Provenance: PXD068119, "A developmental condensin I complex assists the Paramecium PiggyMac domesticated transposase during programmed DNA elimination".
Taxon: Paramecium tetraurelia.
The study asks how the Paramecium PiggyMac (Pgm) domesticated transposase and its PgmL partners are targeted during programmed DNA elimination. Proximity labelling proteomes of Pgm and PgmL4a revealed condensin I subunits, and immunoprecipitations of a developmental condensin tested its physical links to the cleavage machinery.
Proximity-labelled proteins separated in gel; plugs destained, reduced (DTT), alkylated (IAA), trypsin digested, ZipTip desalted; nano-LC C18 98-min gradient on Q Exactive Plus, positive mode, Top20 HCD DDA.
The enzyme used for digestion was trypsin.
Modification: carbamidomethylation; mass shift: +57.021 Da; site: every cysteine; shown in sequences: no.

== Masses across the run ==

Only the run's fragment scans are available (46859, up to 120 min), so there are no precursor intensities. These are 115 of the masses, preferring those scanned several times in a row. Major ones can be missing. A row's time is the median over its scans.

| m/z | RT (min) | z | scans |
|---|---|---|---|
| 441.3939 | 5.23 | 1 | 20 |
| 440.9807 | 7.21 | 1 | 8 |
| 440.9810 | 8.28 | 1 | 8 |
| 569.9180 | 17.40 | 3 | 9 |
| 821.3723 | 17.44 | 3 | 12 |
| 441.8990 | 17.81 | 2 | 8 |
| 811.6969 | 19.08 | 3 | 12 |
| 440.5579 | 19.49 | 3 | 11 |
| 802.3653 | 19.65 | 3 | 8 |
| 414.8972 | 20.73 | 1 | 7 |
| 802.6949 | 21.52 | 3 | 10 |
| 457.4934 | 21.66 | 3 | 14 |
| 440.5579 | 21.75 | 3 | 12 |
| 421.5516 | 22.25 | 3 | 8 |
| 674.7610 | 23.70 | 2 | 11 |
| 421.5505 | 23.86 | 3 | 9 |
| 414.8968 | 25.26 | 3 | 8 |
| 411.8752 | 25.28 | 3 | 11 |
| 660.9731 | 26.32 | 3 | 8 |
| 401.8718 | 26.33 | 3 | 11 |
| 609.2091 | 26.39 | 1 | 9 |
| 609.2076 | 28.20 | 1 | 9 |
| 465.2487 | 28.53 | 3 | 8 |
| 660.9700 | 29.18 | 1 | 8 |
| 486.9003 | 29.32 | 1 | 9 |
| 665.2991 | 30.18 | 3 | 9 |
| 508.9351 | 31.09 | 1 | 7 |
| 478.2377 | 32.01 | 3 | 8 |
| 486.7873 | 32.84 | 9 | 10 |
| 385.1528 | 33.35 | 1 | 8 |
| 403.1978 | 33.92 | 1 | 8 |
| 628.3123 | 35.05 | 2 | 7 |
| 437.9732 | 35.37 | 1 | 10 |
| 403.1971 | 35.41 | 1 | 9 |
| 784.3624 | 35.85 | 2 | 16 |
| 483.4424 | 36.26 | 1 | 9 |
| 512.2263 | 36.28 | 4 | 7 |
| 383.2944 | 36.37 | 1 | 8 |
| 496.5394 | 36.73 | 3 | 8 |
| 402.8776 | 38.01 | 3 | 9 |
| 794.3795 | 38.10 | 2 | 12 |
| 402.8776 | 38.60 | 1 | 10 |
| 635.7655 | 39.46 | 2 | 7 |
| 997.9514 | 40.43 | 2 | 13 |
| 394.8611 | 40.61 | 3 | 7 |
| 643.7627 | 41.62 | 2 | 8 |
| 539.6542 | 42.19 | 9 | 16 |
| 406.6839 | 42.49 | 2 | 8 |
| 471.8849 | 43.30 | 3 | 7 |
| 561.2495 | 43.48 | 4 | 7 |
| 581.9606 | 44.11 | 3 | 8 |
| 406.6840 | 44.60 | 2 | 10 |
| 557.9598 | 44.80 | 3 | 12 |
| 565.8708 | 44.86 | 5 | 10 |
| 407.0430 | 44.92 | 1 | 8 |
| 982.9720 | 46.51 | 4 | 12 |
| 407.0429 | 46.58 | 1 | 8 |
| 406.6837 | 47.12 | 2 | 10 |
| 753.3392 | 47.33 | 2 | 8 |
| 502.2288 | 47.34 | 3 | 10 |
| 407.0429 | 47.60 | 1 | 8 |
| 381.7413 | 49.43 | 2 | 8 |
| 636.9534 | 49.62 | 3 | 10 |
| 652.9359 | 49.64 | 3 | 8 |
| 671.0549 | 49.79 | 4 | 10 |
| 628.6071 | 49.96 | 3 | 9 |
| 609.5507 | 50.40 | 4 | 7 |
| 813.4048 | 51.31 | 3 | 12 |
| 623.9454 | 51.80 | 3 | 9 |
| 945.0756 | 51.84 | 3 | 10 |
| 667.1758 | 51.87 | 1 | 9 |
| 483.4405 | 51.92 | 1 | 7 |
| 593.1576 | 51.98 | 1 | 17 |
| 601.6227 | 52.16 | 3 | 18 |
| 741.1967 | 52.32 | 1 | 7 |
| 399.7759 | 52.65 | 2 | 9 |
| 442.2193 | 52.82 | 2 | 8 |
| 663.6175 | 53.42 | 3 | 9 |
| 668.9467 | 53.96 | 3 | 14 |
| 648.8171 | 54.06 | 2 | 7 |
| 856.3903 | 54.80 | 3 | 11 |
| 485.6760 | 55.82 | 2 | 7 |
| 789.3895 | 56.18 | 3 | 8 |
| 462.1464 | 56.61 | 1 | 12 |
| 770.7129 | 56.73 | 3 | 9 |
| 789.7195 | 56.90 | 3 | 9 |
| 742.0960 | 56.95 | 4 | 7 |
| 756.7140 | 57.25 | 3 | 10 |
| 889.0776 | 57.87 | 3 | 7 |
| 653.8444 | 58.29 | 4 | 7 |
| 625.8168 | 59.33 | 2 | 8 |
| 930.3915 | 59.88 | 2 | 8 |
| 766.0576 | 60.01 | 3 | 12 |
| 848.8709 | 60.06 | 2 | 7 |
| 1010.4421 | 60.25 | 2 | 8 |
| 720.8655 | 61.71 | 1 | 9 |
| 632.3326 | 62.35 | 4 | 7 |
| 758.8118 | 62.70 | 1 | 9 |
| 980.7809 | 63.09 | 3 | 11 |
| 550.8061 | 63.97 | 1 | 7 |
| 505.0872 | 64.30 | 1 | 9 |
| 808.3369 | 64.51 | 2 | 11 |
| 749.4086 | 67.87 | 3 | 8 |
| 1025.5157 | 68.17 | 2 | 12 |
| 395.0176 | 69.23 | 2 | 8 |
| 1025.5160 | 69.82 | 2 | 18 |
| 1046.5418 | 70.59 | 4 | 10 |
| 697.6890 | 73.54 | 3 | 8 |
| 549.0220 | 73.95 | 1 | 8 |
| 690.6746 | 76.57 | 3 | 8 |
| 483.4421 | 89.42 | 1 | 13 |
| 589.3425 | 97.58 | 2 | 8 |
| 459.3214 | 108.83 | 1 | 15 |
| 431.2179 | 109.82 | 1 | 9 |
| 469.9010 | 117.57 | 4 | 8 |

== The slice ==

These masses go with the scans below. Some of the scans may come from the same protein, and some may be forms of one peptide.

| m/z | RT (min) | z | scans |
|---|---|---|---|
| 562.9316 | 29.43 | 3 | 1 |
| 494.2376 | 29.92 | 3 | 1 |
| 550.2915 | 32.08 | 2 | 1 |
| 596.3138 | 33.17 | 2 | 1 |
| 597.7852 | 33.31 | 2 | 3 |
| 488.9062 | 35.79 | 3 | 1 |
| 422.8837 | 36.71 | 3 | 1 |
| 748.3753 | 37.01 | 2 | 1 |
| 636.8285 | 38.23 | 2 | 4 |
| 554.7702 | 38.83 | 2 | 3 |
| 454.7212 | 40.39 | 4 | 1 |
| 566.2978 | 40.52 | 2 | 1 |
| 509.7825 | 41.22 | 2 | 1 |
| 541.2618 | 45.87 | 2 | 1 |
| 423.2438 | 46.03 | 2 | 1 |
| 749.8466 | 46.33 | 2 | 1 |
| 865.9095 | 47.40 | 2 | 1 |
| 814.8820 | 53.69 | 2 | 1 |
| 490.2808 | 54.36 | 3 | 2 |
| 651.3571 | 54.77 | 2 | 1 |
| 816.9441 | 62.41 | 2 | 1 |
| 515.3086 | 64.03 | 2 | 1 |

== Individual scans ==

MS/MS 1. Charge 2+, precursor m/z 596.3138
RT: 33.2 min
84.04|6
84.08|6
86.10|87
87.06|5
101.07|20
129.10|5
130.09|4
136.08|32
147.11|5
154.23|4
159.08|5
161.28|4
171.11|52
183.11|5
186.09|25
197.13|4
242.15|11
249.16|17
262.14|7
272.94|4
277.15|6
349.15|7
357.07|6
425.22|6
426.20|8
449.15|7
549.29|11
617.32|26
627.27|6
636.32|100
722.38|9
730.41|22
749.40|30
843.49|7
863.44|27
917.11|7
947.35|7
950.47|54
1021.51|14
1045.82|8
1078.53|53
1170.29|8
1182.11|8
Fragment ions:
147.11	y1 +K
262.14	y2 +D
549.29	y5 +SSI
636.32	y6 +S
749.40	y7 +L
863.44	y8 +N
950.47	y9 +S
1021.51	y10 +A
1078.53	y11 +G
171.11	b2 +LG
242.15	b3 +A
129.10	y1-18
130.09	y1-17
425.22	b5-18
426.20	b5-17
159.08	internal-AS
84.08	K-17 immonium
86.10	L/I immonium
87.06	N immonium
Possible identities:
#1 LGASNLSSSIDK, probability 0.99

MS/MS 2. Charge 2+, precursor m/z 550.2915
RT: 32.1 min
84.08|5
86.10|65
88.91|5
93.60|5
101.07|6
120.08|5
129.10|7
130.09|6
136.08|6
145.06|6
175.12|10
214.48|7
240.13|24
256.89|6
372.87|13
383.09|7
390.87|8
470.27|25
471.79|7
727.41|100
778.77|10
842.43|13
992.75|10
Fragment ions:
175.12	y1 +R
727.41	y6
842.43	y7 +D
145.06	b2 +GS
240.13	b3-18
86.10	L/I immonium
101.07	Q immonium
Possible identities:
#1 GSLDPQVVER, probability 0.90

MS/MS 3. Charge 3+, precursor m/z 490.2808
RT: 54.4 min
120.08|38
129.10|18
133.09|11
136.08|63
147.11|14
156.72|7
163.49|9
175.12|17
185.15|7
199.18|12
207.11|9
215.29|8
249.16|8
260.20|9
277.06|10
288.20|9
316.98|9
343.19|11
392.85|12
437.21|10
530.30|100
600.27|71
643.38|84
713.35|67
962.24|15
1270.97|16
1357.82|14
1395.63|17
Fragment ions:
175.12	y1 +R
288.20	y2 +I
530.30	y4 +NQ
643.38	y5 +L
437.21	b4
600.27	b5 +Y
713.35	b6 +I
136.08	Y immonium
Possible identities:
#1 LDHAYIILNQIR, probability 0.99

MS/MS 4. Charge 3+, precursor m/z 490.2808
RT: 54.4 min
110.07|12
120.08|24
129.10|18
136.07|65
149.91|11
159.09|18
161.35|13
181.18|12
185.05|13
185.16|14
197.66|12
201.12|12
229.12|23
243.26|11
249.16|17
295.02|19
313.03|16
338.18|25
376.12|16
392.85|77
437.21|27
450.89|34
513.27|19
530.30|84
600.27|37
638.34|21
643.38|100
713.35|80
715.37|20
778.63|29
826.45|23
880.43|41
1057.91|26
Same precursor as scan 3 and at about the same time. The peaks in common include that scan's b4, b5, b6, y4 and y5.
Fragment ions:
530.30	y4
643.38	y5 +L
229.12	b2 +LD
437.21	b4 +HA
600.27	b5 +Y
713.35	b6 +I
826.45	b7 +I
513.27	y4-17
201.12	a2
338.18	a3
110.07	H immonium
136.07	Y immonium
Possible identities:
#1 LDHAYIILNQIR, probability 0.99

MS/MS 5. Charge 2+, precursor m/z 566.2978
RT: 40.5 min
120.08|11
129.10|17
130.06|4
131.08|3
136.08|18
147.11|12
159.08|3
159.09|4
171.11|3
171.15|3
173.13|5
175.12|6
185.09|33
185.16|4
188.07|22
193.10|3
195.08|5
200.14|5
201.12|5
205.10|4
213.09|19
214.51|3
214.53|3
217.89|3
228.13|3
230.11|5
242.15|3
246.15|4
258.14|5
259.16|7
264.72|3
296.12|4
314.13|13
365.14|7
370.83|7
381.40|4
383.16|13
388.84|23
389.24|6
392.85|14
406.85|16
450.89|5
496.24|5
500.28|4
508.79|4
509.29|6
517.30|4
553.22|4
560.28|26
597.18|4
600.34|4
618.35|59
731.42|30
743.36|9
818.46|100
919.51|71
Fragment ions:
147.11	y1 +K
389.24	y3 +LE
517.30	y4 +Q
618.35	y5 +T
731.42	y6 +I
818.46	y7 +S
919.51	y8 +T
508.79	y9^2+ +P
213.09	b2 +DP
314.13	b3 +T
129.10	y1-18
258.14	y2-18
600.34	y5-18
195.08	b2-18
296.12	b3-18
383.16	b4-18
496.24	b5-18
185.09	a2
173.13	internal-SI-28
201.12	internal-SI
230.11	internal-TQ
242.15	internal-QL
Possible identities:
#1 DPTSITQLEK, probability 0.99

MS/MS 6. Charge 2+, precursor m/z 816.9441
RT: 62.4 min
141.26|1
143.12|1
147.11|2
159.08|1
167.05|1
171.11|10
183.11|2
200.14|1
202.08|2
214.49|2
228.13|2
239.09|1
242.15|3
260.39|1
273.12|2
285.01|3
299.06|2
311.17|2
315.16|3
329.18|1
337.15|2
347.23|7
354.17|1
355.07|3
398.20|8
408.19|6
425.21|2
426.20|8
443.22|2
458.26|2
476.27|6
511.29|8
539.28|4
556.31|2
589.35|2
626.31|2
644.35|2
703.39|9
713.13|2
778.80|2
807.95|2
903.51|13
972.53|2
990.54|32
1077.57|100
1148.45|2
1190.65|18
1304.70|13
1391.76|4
Fragment ions:
147.11	y1 +K
347.23	y3 +SL
476.27	y4 +E
589.35	y5 +L
703.39	y6 +N
903.51	y8 +SI
990.54	y9 +S
1077.57	y10 +S
1190.65	y11 +L
1304.70	y12 +N
171.11	b2 +LG
242.15	b3 +A
329.18	b4 +S
443.22	b5 +N
556.31	b6 +L
458.26	y4-18
972.53	y9-18
644.35	y12-17^2+
311.17	b4-18
425.21	b5-18
426.20	b5-17
539.28	b6-17
626.31	b7-17
143.12	a2
159.08	internal-AS
200.14	internal-NL-28
202.08	internal-SN
228.13	internal-NL
273.12	internal-ASN
315.16	internal-SNL
Possible identities:
#1 LGASNLSSSINLESLK, probability 0.99

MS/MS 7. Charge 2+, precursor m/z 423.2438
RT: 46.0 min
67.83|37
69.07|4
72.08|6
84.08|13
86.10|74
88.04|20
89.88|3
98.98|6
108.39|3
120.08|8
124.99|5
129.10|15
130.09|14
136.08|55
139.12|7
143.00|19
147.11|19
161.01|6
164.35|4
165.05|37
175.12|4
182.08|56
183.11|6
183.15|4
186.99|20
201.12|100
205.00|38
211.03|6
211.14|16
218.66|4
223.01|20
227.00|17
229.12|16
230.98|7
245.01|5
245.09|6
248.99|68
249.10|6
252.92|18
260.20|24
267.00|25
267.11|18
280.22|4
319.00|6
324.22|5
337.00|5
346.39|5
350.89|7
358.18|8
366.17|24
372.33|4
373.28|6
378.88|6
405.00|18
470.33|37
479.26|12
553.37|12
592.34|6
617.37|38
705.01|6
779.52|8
Fragment ions:
147.11	y1 +K
260.20	y2 +L
373.28	y3 +L
470.33	y4 +P
617.37	y5 +M(ox)
229.12	b2 +DL
129.10	y1-18
130.09	y1-17
553.37	y5-64
88.04	a1
201.12	a2
324.22	internal-PLL
358.18	internal-LM(ox)P
84.08	K-17 immonium
86.10	L/I immonium
Possible identities:
#1 DLM(ox)PLLK, probability 0.85

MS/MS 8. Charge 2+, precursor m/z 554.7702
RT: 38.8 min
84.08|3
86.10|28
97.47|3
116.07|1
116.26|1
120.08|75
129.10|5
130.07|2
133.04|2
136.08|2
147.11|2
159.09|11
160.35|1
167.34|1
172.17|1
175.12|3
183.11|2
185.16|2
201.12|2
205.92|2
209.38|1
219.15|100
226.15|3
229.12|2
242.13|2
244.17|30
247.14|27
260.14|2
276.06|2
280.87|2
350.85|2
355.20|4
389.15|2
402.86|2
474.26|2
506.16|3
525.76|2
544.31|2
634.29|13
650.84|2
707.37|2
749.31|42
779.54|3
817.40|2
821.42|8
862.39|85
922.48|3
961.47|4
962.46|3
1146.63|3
Fragment ions:
147.11	y1 +K
244.17	y2 +P
474.26	y4 +TE
634.29	y5 +C
749.31	y6 +D
862.39	y7 +I
961.47	y8 +V
247.14	b2 +FV
129.10	y1-18
226.15	y2-18
355.20	y3-18
229.12	y4-17^2+
219.15	a2
276.06	internal-DC
506.16	internal-DCTE
84.08	K-17 immonium
86.10	L/I immonium
120.08	F immonium
133.04	C(cam) immonium
Possible identities:
#1 FVIDCTEPK, probability 0.99

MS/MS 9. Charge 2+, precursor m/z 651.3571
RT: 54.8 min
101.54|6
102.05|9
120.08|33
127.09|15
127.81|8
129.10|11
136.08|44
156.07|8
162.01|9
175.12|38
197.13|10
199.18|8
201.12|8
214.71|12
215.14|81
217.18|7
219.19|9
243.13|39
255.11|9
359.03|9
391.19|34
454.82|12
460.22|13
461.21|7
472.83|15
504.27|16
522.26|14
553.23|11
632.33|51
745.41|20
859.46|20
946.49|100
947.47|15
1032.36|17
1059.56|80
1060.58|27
Fragment ions:
175.12	y1 +R
391.19	y3 +TD
504.27	y4 +I
632.33	y5 +Q
745.41	y6 +L
859.46	y7 +N
946.49	y8 +S
1059.56	y9 +L
243.13	b2 +EI
102.05	a1
215.14	a2
201.12	internal-LS
Possible identities:
#1 EILSNLQITDR, probability 0.99

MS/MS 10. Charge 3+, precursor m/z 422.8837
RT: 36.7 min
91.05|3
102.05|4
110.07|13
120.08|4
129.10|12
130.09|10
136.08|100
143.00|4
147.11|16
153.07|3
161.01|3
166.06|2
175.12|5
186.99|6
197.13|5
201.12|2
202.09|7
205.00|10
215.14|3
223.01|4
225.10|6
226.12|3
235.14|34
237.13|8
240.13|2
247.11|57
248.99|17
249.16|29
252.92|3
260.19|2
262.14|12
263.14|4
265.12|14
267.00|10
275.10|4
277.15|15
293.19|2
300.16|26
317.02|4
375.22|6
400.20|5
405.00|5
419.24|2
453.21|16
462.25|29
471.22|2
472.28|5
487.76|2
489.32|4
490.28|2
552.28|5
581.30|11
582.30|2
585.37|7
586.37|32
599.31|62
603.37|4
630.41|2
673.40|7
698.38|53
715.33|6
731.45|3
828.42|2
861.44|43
Fragment ions:
147.11	y1 +K
262.14	y2 +D
375.22	y3 +L
462.25	y4 +S
599.31	y5 +H
300.16	y5^2+
698.38	y6 +V
861.44	y7 +Y
487.76	y8^2+ +L
129.10	y1-18
130.09	y1-17
581.30	y5-18
275.10	b2-18
102.05	a1
265.12	a2
201.12	internal-SL
225.10	internal-HS
235.14	internal-YV-28
237.13	internal-VH
249.16	internal-YL-28
263.14	internal-YV
277.15	internal-YL
400.20	internal-YVH
453.21	internal-HSLD
110.07	H immonium
136.08	Y immonium
Possible identities:
#1 EYLYVHSLDK, probability 0.99

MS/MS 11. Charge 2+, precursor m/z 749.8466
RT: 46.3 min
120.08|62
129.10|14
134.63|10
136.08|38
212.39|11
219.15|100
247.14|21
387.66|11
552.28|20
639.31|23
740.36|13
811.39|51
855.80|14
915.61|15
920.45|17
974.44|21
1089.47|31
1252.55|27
Fragment ions:
552.28	y4
639.31	y5 +S
740.36	y6 +T
811.39	y7 +A
974.44	y8 +Y
1089.47	y9 +D
1252.55	y10 +Y
247.14	b2 +VF
129.10	y1-18
219.15	a2
120.08	F immonium
136.08	Y immonium
Possible identities:
#1 VFYDYATSYQNK, probability 0.99

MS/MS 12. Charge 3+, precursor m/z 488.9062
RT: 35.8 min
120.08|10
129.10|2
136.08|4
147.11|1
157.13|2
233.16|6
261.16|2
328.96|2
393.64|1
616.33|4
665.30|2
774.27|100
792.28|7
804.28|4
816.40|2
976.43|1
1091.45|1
Fragment ions:
147.11	y1 +K
616.33	y5
816.40	y7 +AE
976.43	y8 +C
1091.45	y9 +D
261.16	b2 +FI
129.10	y1-18
233.16	a2
120.08	F immonium
Possible identities:
#1 FIIDCAEPKEDK, probability 0.99

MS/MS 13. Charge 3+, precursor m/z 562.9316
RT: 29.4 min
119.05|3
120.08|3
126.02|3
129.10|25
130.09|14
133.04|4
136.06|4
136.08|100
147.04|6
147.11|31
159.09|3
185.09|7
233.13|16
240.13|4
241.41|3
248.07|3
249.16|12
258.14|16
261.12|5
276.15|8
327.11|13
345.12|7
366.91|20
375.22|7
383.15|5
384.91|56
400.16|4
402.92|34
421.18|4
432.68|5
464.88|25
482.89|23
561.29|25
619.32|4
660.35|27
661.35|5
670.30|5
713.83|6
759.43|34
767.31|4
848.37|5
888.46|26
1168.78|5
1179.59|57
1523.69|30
Fragment ions:
147.11	y1 +K
276.15	y2 +E
375.22	y3 +V
561.29	y5 +GE
660.35	y6 +V
759.43	y7 +V
888.46	y8 +E
1179.59	y11 +PGH
713.83	y13^2+ +SC
1523.69	y14 +P
261.12	b2 +YP
400.16	b7^2+
129.10	y1-18
130.09	y1-17
258.14	y2-18
233.13	a2
185.09	internal-PS
248.07	internal-SC
327.11	internal-PSC-18
345.12	internal-PSC
421.18	internal-PGHE
133.04	C(cam) immonium
136.08	Y immonium
Possible identities:
#1 YPSCPGHEVVGEVEK, probability 0.99

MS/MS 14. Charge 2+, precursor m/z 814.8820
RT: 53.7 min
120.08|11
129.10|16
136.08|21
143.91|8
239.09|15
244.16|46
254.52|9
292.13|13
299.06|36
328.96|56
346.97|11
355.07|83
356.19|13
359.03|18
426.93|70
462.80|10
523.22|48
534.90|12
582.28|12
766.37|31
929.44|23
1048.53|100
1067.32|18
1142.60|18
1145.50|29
Fragment ions:
244.16	y2 +PK
766.37	y6
929.44	y7 +Y
1145.50	y9 +SE
356.19	b4
129.10	y1-18
523.22	internal-PYFD
120.08	F immonium
136.08	Y immonium
Possible identities:
#1 AGLNQSEYPYFDPK, probability 0.90

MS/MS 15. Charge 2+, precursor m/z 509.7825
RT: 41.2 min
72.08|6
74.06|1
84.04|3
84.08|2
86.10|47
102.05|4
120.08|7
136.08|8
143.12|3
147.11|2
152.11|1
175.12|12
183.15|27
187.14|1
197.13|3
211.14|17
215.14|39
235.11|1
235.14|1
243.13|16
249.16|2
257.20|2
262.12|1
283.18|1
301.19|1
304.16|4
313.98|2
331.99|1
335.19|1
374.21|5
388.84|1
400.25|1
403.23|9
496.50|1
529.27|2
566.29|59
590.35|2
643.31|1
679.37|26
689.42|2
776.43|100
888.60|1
Fragment ions:
175.12	y1 +R
304.16	y2 +E
403.23	y3 +V
566.29	y4 +Y
679.37	y5 +L
776.43	y6 +P
243.13	b2 +LE
215.14	a2
183.15	internal-PL-28
211.14	internal-PL
374.21	internal-PLY
72.08	V immonium
84.04	E-18 immonium
86.10	L/I immonium
102.05	E immonium
136.08	Y immonium
Possible identities:
#1 LEPLYVER, probability 0.99

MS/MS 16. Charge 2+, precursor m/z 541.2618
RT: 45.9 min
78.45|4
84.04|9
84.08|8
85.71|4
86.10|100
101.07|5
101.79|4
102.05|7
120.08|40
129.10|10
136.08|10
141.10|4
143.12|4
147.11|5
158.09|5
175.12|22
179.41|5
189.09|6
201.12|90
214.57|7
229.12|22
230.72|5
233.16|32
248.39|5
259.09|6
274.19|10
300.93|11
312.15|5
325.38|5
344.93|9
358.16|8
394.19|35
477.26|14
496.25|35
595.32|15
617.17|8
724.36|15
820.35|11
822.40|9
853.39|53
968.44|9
Fragment ions:
175.12	y1 +R
496.25	y4 +SFS
595.32	y5 +V
724.36	y6 +E
853.39	y7 +E
229.12	b2 +DI
358.16	b3 +E
158.09	y1-17
201.12	a2
259.09	internal-EE
84.04	E-18 immonium
86.10	L/I immonium
102.05	E immonium
120.08	F immonium
Possible identities:
#1 DIEEVSFSR, probability 0.99

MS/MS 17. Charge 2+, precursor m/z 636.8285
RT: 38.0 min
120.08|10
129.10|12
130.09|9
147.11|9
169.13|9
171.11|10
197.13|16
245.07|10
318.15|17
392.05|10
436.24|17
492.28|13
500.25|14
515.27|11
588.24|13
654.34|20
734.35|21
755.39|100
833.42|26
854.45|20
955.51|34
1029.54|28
Fragment ions:
147.11	y1 +K
436.24	y4 +TTS
654.34	y6 +AF
755.39	y7 +T
854.45	y8 +V
955.51	y9 +T
171.11	b2 +LG
318.15	b3 +M(ox)
129.10	y1-18
130.09	y1-17
500.25	b5-18
120.08	F immonium
Possible identities:
#1 LGM(ox)TVTAFTTSK, probability 0.99

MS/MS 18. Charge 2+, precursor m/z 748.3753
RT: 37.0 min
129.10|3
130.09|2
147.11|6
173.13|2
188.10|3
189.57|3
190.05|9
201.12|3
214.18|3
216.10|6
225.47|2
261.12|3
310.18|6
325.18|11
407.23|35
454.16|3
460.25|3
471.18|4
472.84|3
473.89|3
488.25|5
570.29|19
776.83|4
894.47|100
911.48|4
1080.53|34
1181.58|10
Fragment ions:
147.11	y1 +K
310.18	y2 +Y
407.23	y3 +P
570.29	y4 +Y
894.47	y7 +PVQ
1080.53	y9 +GE
1181.58	y10 +T
201.12	b2 +LS
129.10	y1-18
130.09	y1-17
173.13	a2
188.10	internal-NT-28
216.10	internal-NT
261.12	internal-YP
325.18	internal-PVQ
488.25	internal-PVQY
Possible identities:
#1 LSNTGEPVQYPYK, probability 0.99

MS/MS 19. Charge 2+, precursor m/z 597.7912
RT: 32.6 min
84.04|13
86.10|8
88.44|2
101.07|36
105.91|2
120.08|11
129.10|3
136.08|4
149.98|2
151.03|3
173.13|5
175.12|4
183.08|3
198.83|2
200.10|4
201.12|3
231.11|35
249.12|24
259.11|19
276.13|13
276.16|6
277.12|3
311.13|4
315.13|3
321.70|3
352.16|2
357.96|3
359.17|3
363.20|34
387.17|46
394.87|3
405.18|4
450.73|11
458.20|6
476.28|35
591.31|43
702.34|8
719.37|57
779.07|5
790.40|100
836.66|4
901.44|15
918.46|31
Fragment ions:
175.12	y1 +R
276.16	y2 +T
363.20	y3 +S
476.28	y4 +L
591.31	y5 +D
719.37	y6 +Q
790.40	y7 +A
918.46	y8 +Q
277.12	b2 +EF
405.18	b3 +Q
702.34	y6-17
901.44	y8-17
450.73	y8-18^2+
259.11	b2-18
387.17	b3-18
458.20	b4-18
249.12	a2
173.13	internal-LS-28
200.10	internal-QA
201.12	internal-LS
276.13	internal-FQ
315.13	internal-AQD
84.04	E-18 immonium
86.10	L/I immonium
101.07	Q immonium
120.08	F immonium
Possible identities:
#1 EFQAQDLSTR, probability 0.99

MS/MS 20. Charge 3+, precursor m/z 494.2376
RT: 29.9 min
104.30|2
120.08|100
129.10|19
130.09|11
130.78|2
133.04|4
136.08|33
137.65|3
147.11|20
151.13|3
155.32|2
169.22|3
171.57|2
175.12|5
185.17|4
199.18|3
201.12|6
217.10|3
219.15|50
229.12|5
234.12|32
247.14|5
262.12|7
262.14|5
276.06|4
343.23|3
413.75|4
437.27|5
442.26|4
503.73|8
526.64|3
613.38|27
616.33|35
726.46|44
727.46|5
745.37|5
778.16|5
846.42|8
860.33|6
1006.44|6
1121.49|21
Against scan 8, this peptide measures about 372.17 Da heavier. Recurring here: that scan's b2 and y1. Shifted by that mass: scan 8's y2 to 616.33 (y5 here), y4 to 846.42 (y7 here), y5 to 1006.44 (y8 here), y6 to 1121.49 (y9 here).
Fragment ions:
147.11	y1 +K
262.14	y2 +D
616.33	y5 +PKE
745.37	y6 +E
846.42	y7 +T
1006.44	y8 +C
503.73	y8^2+
1121.49	y9 +D
247.14	b2 +FV
129.10	y1-18
130.09	y1-17
219.15	a2
201.12	internal-ID-28
229.12	internal-ID
276.06	internal-DC
120.08	F immonium
133.04	C(cam) immonium
Possible identities:
#1 FVIDCTEPKEDK, probability 0.99

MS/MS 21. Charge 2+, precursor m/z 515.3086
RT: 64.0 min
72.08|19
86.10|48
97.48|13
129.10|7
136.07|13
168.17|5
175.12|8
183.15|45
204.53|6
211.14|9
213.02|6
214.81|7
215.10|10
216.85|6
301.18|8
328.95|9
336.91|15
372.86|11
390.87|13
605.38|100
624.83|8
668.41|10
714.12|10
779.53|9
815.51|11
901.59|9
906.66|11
Fragment ions:
175.12	y1 +R
605.38	y5
815.51	y7 +PI
215.10	b2 +VD
183.15	internal-PI-28
211.14	internal-PI
72.08	V immonium
86.10	L/I immonium
Possible identities:
#1 VDPIFVAIR, probability 0.25

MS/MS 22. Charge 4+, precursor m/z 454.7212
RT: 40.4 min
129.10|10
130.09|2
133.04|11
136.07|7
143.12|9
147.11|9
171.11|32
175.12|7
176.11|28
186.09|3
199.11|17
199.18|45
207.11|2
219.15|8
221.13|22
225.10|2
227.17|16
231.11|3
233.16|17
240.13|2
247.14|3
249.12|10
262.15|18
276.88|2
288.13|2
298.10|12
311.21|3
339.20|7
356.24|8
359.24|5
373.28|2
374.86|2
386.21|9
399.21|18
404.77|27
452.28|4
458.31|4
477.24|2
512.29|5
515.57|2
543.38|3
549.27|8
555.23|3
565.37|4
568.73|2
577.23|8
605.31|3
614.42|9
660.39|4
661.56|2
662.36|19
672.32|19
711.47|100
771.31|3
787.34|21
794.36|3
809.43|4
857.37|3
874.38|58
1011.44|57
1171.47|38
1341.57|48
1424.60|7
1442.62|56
Fragment ions:
175.12	y1 +R
262.15	y2 +S
399.21	y3 +H
512.29	y4 +L
672.32	y5 +C
787.34	y6 +D
874.38	y7 +S
1011.44	y8 +H
1171.47	y9 +C
1341.57	y11 +GL
1442.62	y12 +T
227.17	b2 +IL
577.23	y9-18^2+
1424.60	y12-18
199.18	a2
143.12	internal-GL-28
171.11	internal-GL
221.13	internal-FT-28
225.10	internal-HS
231.11	internal-FT-18
249.12	internal-FT
298.10	internal-CH
133.04	C(cam) immonium
Possible identities:
#1 ILFTGLCHSDCLHSR, probability 0.99

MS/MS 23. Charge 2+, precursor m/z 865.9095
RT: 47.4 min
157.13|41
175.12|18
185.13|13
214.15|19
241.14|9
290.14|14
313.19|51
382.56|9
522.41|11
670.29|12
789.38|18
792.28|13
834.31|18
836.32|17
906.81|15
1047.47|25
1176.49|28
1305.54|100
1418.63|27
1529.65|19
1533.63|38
Fragment ions:
175.12	y1 +R
290.14	y2 +D
789.38	y6
1047.47	y8 +EE
1176.49	y9 +E
1305.54	y10 +E
1418.63	y11 +I
185.13	b2 +AI
313.19	b3 +Q
1529.65	y12-17
157.13	a2
Possible identities:
#1 AIQIEEEEEEQLDR, probability 0.99

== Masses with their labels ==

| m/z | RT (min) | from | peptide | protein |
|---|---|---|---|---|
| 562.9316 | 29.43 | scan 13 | YPSCPGHEVVGEVEK | Enoyl reductase (ER) domain-containing protein (A0DCB5) |
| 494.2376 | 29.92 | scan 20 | FVIDCTEPKEDK | a variant or close relative of Large ribosomal subunit protein eL22 (A0E0C9) |
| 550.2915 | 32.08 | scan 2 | GSLDPQVVER | Uncharacterized protein (A0C2I5) |
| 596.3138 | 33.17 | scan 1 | LGASNLSSSIDK | a variant or close relative of Enoyl reductase (ER) domain-containing protein (A0DCB5) |
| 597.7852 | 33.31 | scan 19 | EFQAQDLSTR | TFIIS central domain-containing protein (A0CLN3) |
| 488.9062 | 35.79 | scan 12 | FIIDCAEPKEDK | Large ribosomal subunit protein eL22 (A0E0C9) |
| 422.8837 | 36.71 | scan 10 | EYLYVHSLDK | Large ribosomal subunit protein eL22 (A0E0C9) |
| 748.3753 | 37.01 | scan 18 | LSNTGEPVQYPYK | Enoyl reductase (ER) domain-containing protein (A0DCB5) |
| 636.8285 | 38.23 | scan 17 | LGM(ox)TVTAFTTSK | Enoyl reductase (ER) domain-containing protein (A0DCB5) |
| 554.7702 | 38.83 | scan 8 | FVIDCTEPK | a variant or close relative of Large ribosomal subunit protein eL22 (A0E0C9) |
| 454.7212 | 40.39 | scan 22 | ILFTGLCHSDCLHSR | Enoyl reductase (ER) domain-containing protein (A0DCB5) |
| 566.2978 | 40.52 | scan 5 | DPTSITQLEK | a variant or close relative of TFIIS central domain-containing protein (A0CLN3) |
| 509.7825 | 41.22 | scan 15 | LEPLYVER | TFIIS central domain-containing protein (A0CLN3) |
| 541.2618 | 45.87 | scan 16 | DIEEVSFSR | TFIIS central domain-containing protein (A0CLN3) |
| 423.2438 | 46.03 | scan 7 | DLM(ox)PLLK | TFIIS central domain-containing protein (A0CLN3) |
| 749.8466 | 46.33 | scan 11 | VFYDYATSYQNK | Uncharacterized protein (A0C2I5) |
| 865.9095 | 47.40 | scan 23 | AIQIEEEEEEQLDR | TFIIS central domain-containing protein (A0CLN3) |
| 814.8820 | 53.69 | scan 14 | AGLNQSEYPYFDPK | Aspartate aminotransferase (A0E429) |
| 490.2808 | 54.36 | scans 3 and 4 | LDHAYIILNQIR | Enoyl reductase (ER) domain-containing protein (A0DCB5) |
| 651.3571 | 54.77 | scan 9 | EILSNLQITDR | TFIIS central domain-containing protein (A0CLN3) |
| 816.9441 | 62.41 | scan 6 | LGASNLSSSINLESLK | Enoyl reductase (ER) domain-containing protein (A0DCB5) |
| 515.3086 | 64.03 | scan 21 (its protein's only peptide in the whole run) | VDPIFVAIR (only a guess) | Uncharacterized protein (A0BFW4), if the peptide is right (rests on one peptide) |

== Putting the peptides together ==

- Scans 1, 3, 4, 6, 13, 17, 18 and 22: 7 peptides of Enoyl reductase (ER) domain-containing protein (GSPATT00015560001, A0DCB5) or of its close relatives.
- Scans 2 and 11: 2 peptides of Uncharacterized protein (GSPATT00034480001, A0C2I5). These scans cover residues 147-158 and 181-190 of its 220 residues.
- Scans 5, 7, 9, 15, 16, 19 and 23: 7 peptides of TFIIS central domain-containing protein (GSPATT00008249001, A0CLN3) or of its close relatives.
- Scans 8, 10, 12 and 20: 4 peptides of Large ribosomal subunit protein eL22 (GSPATT00021914001, A0E0C9) or of its close relatives.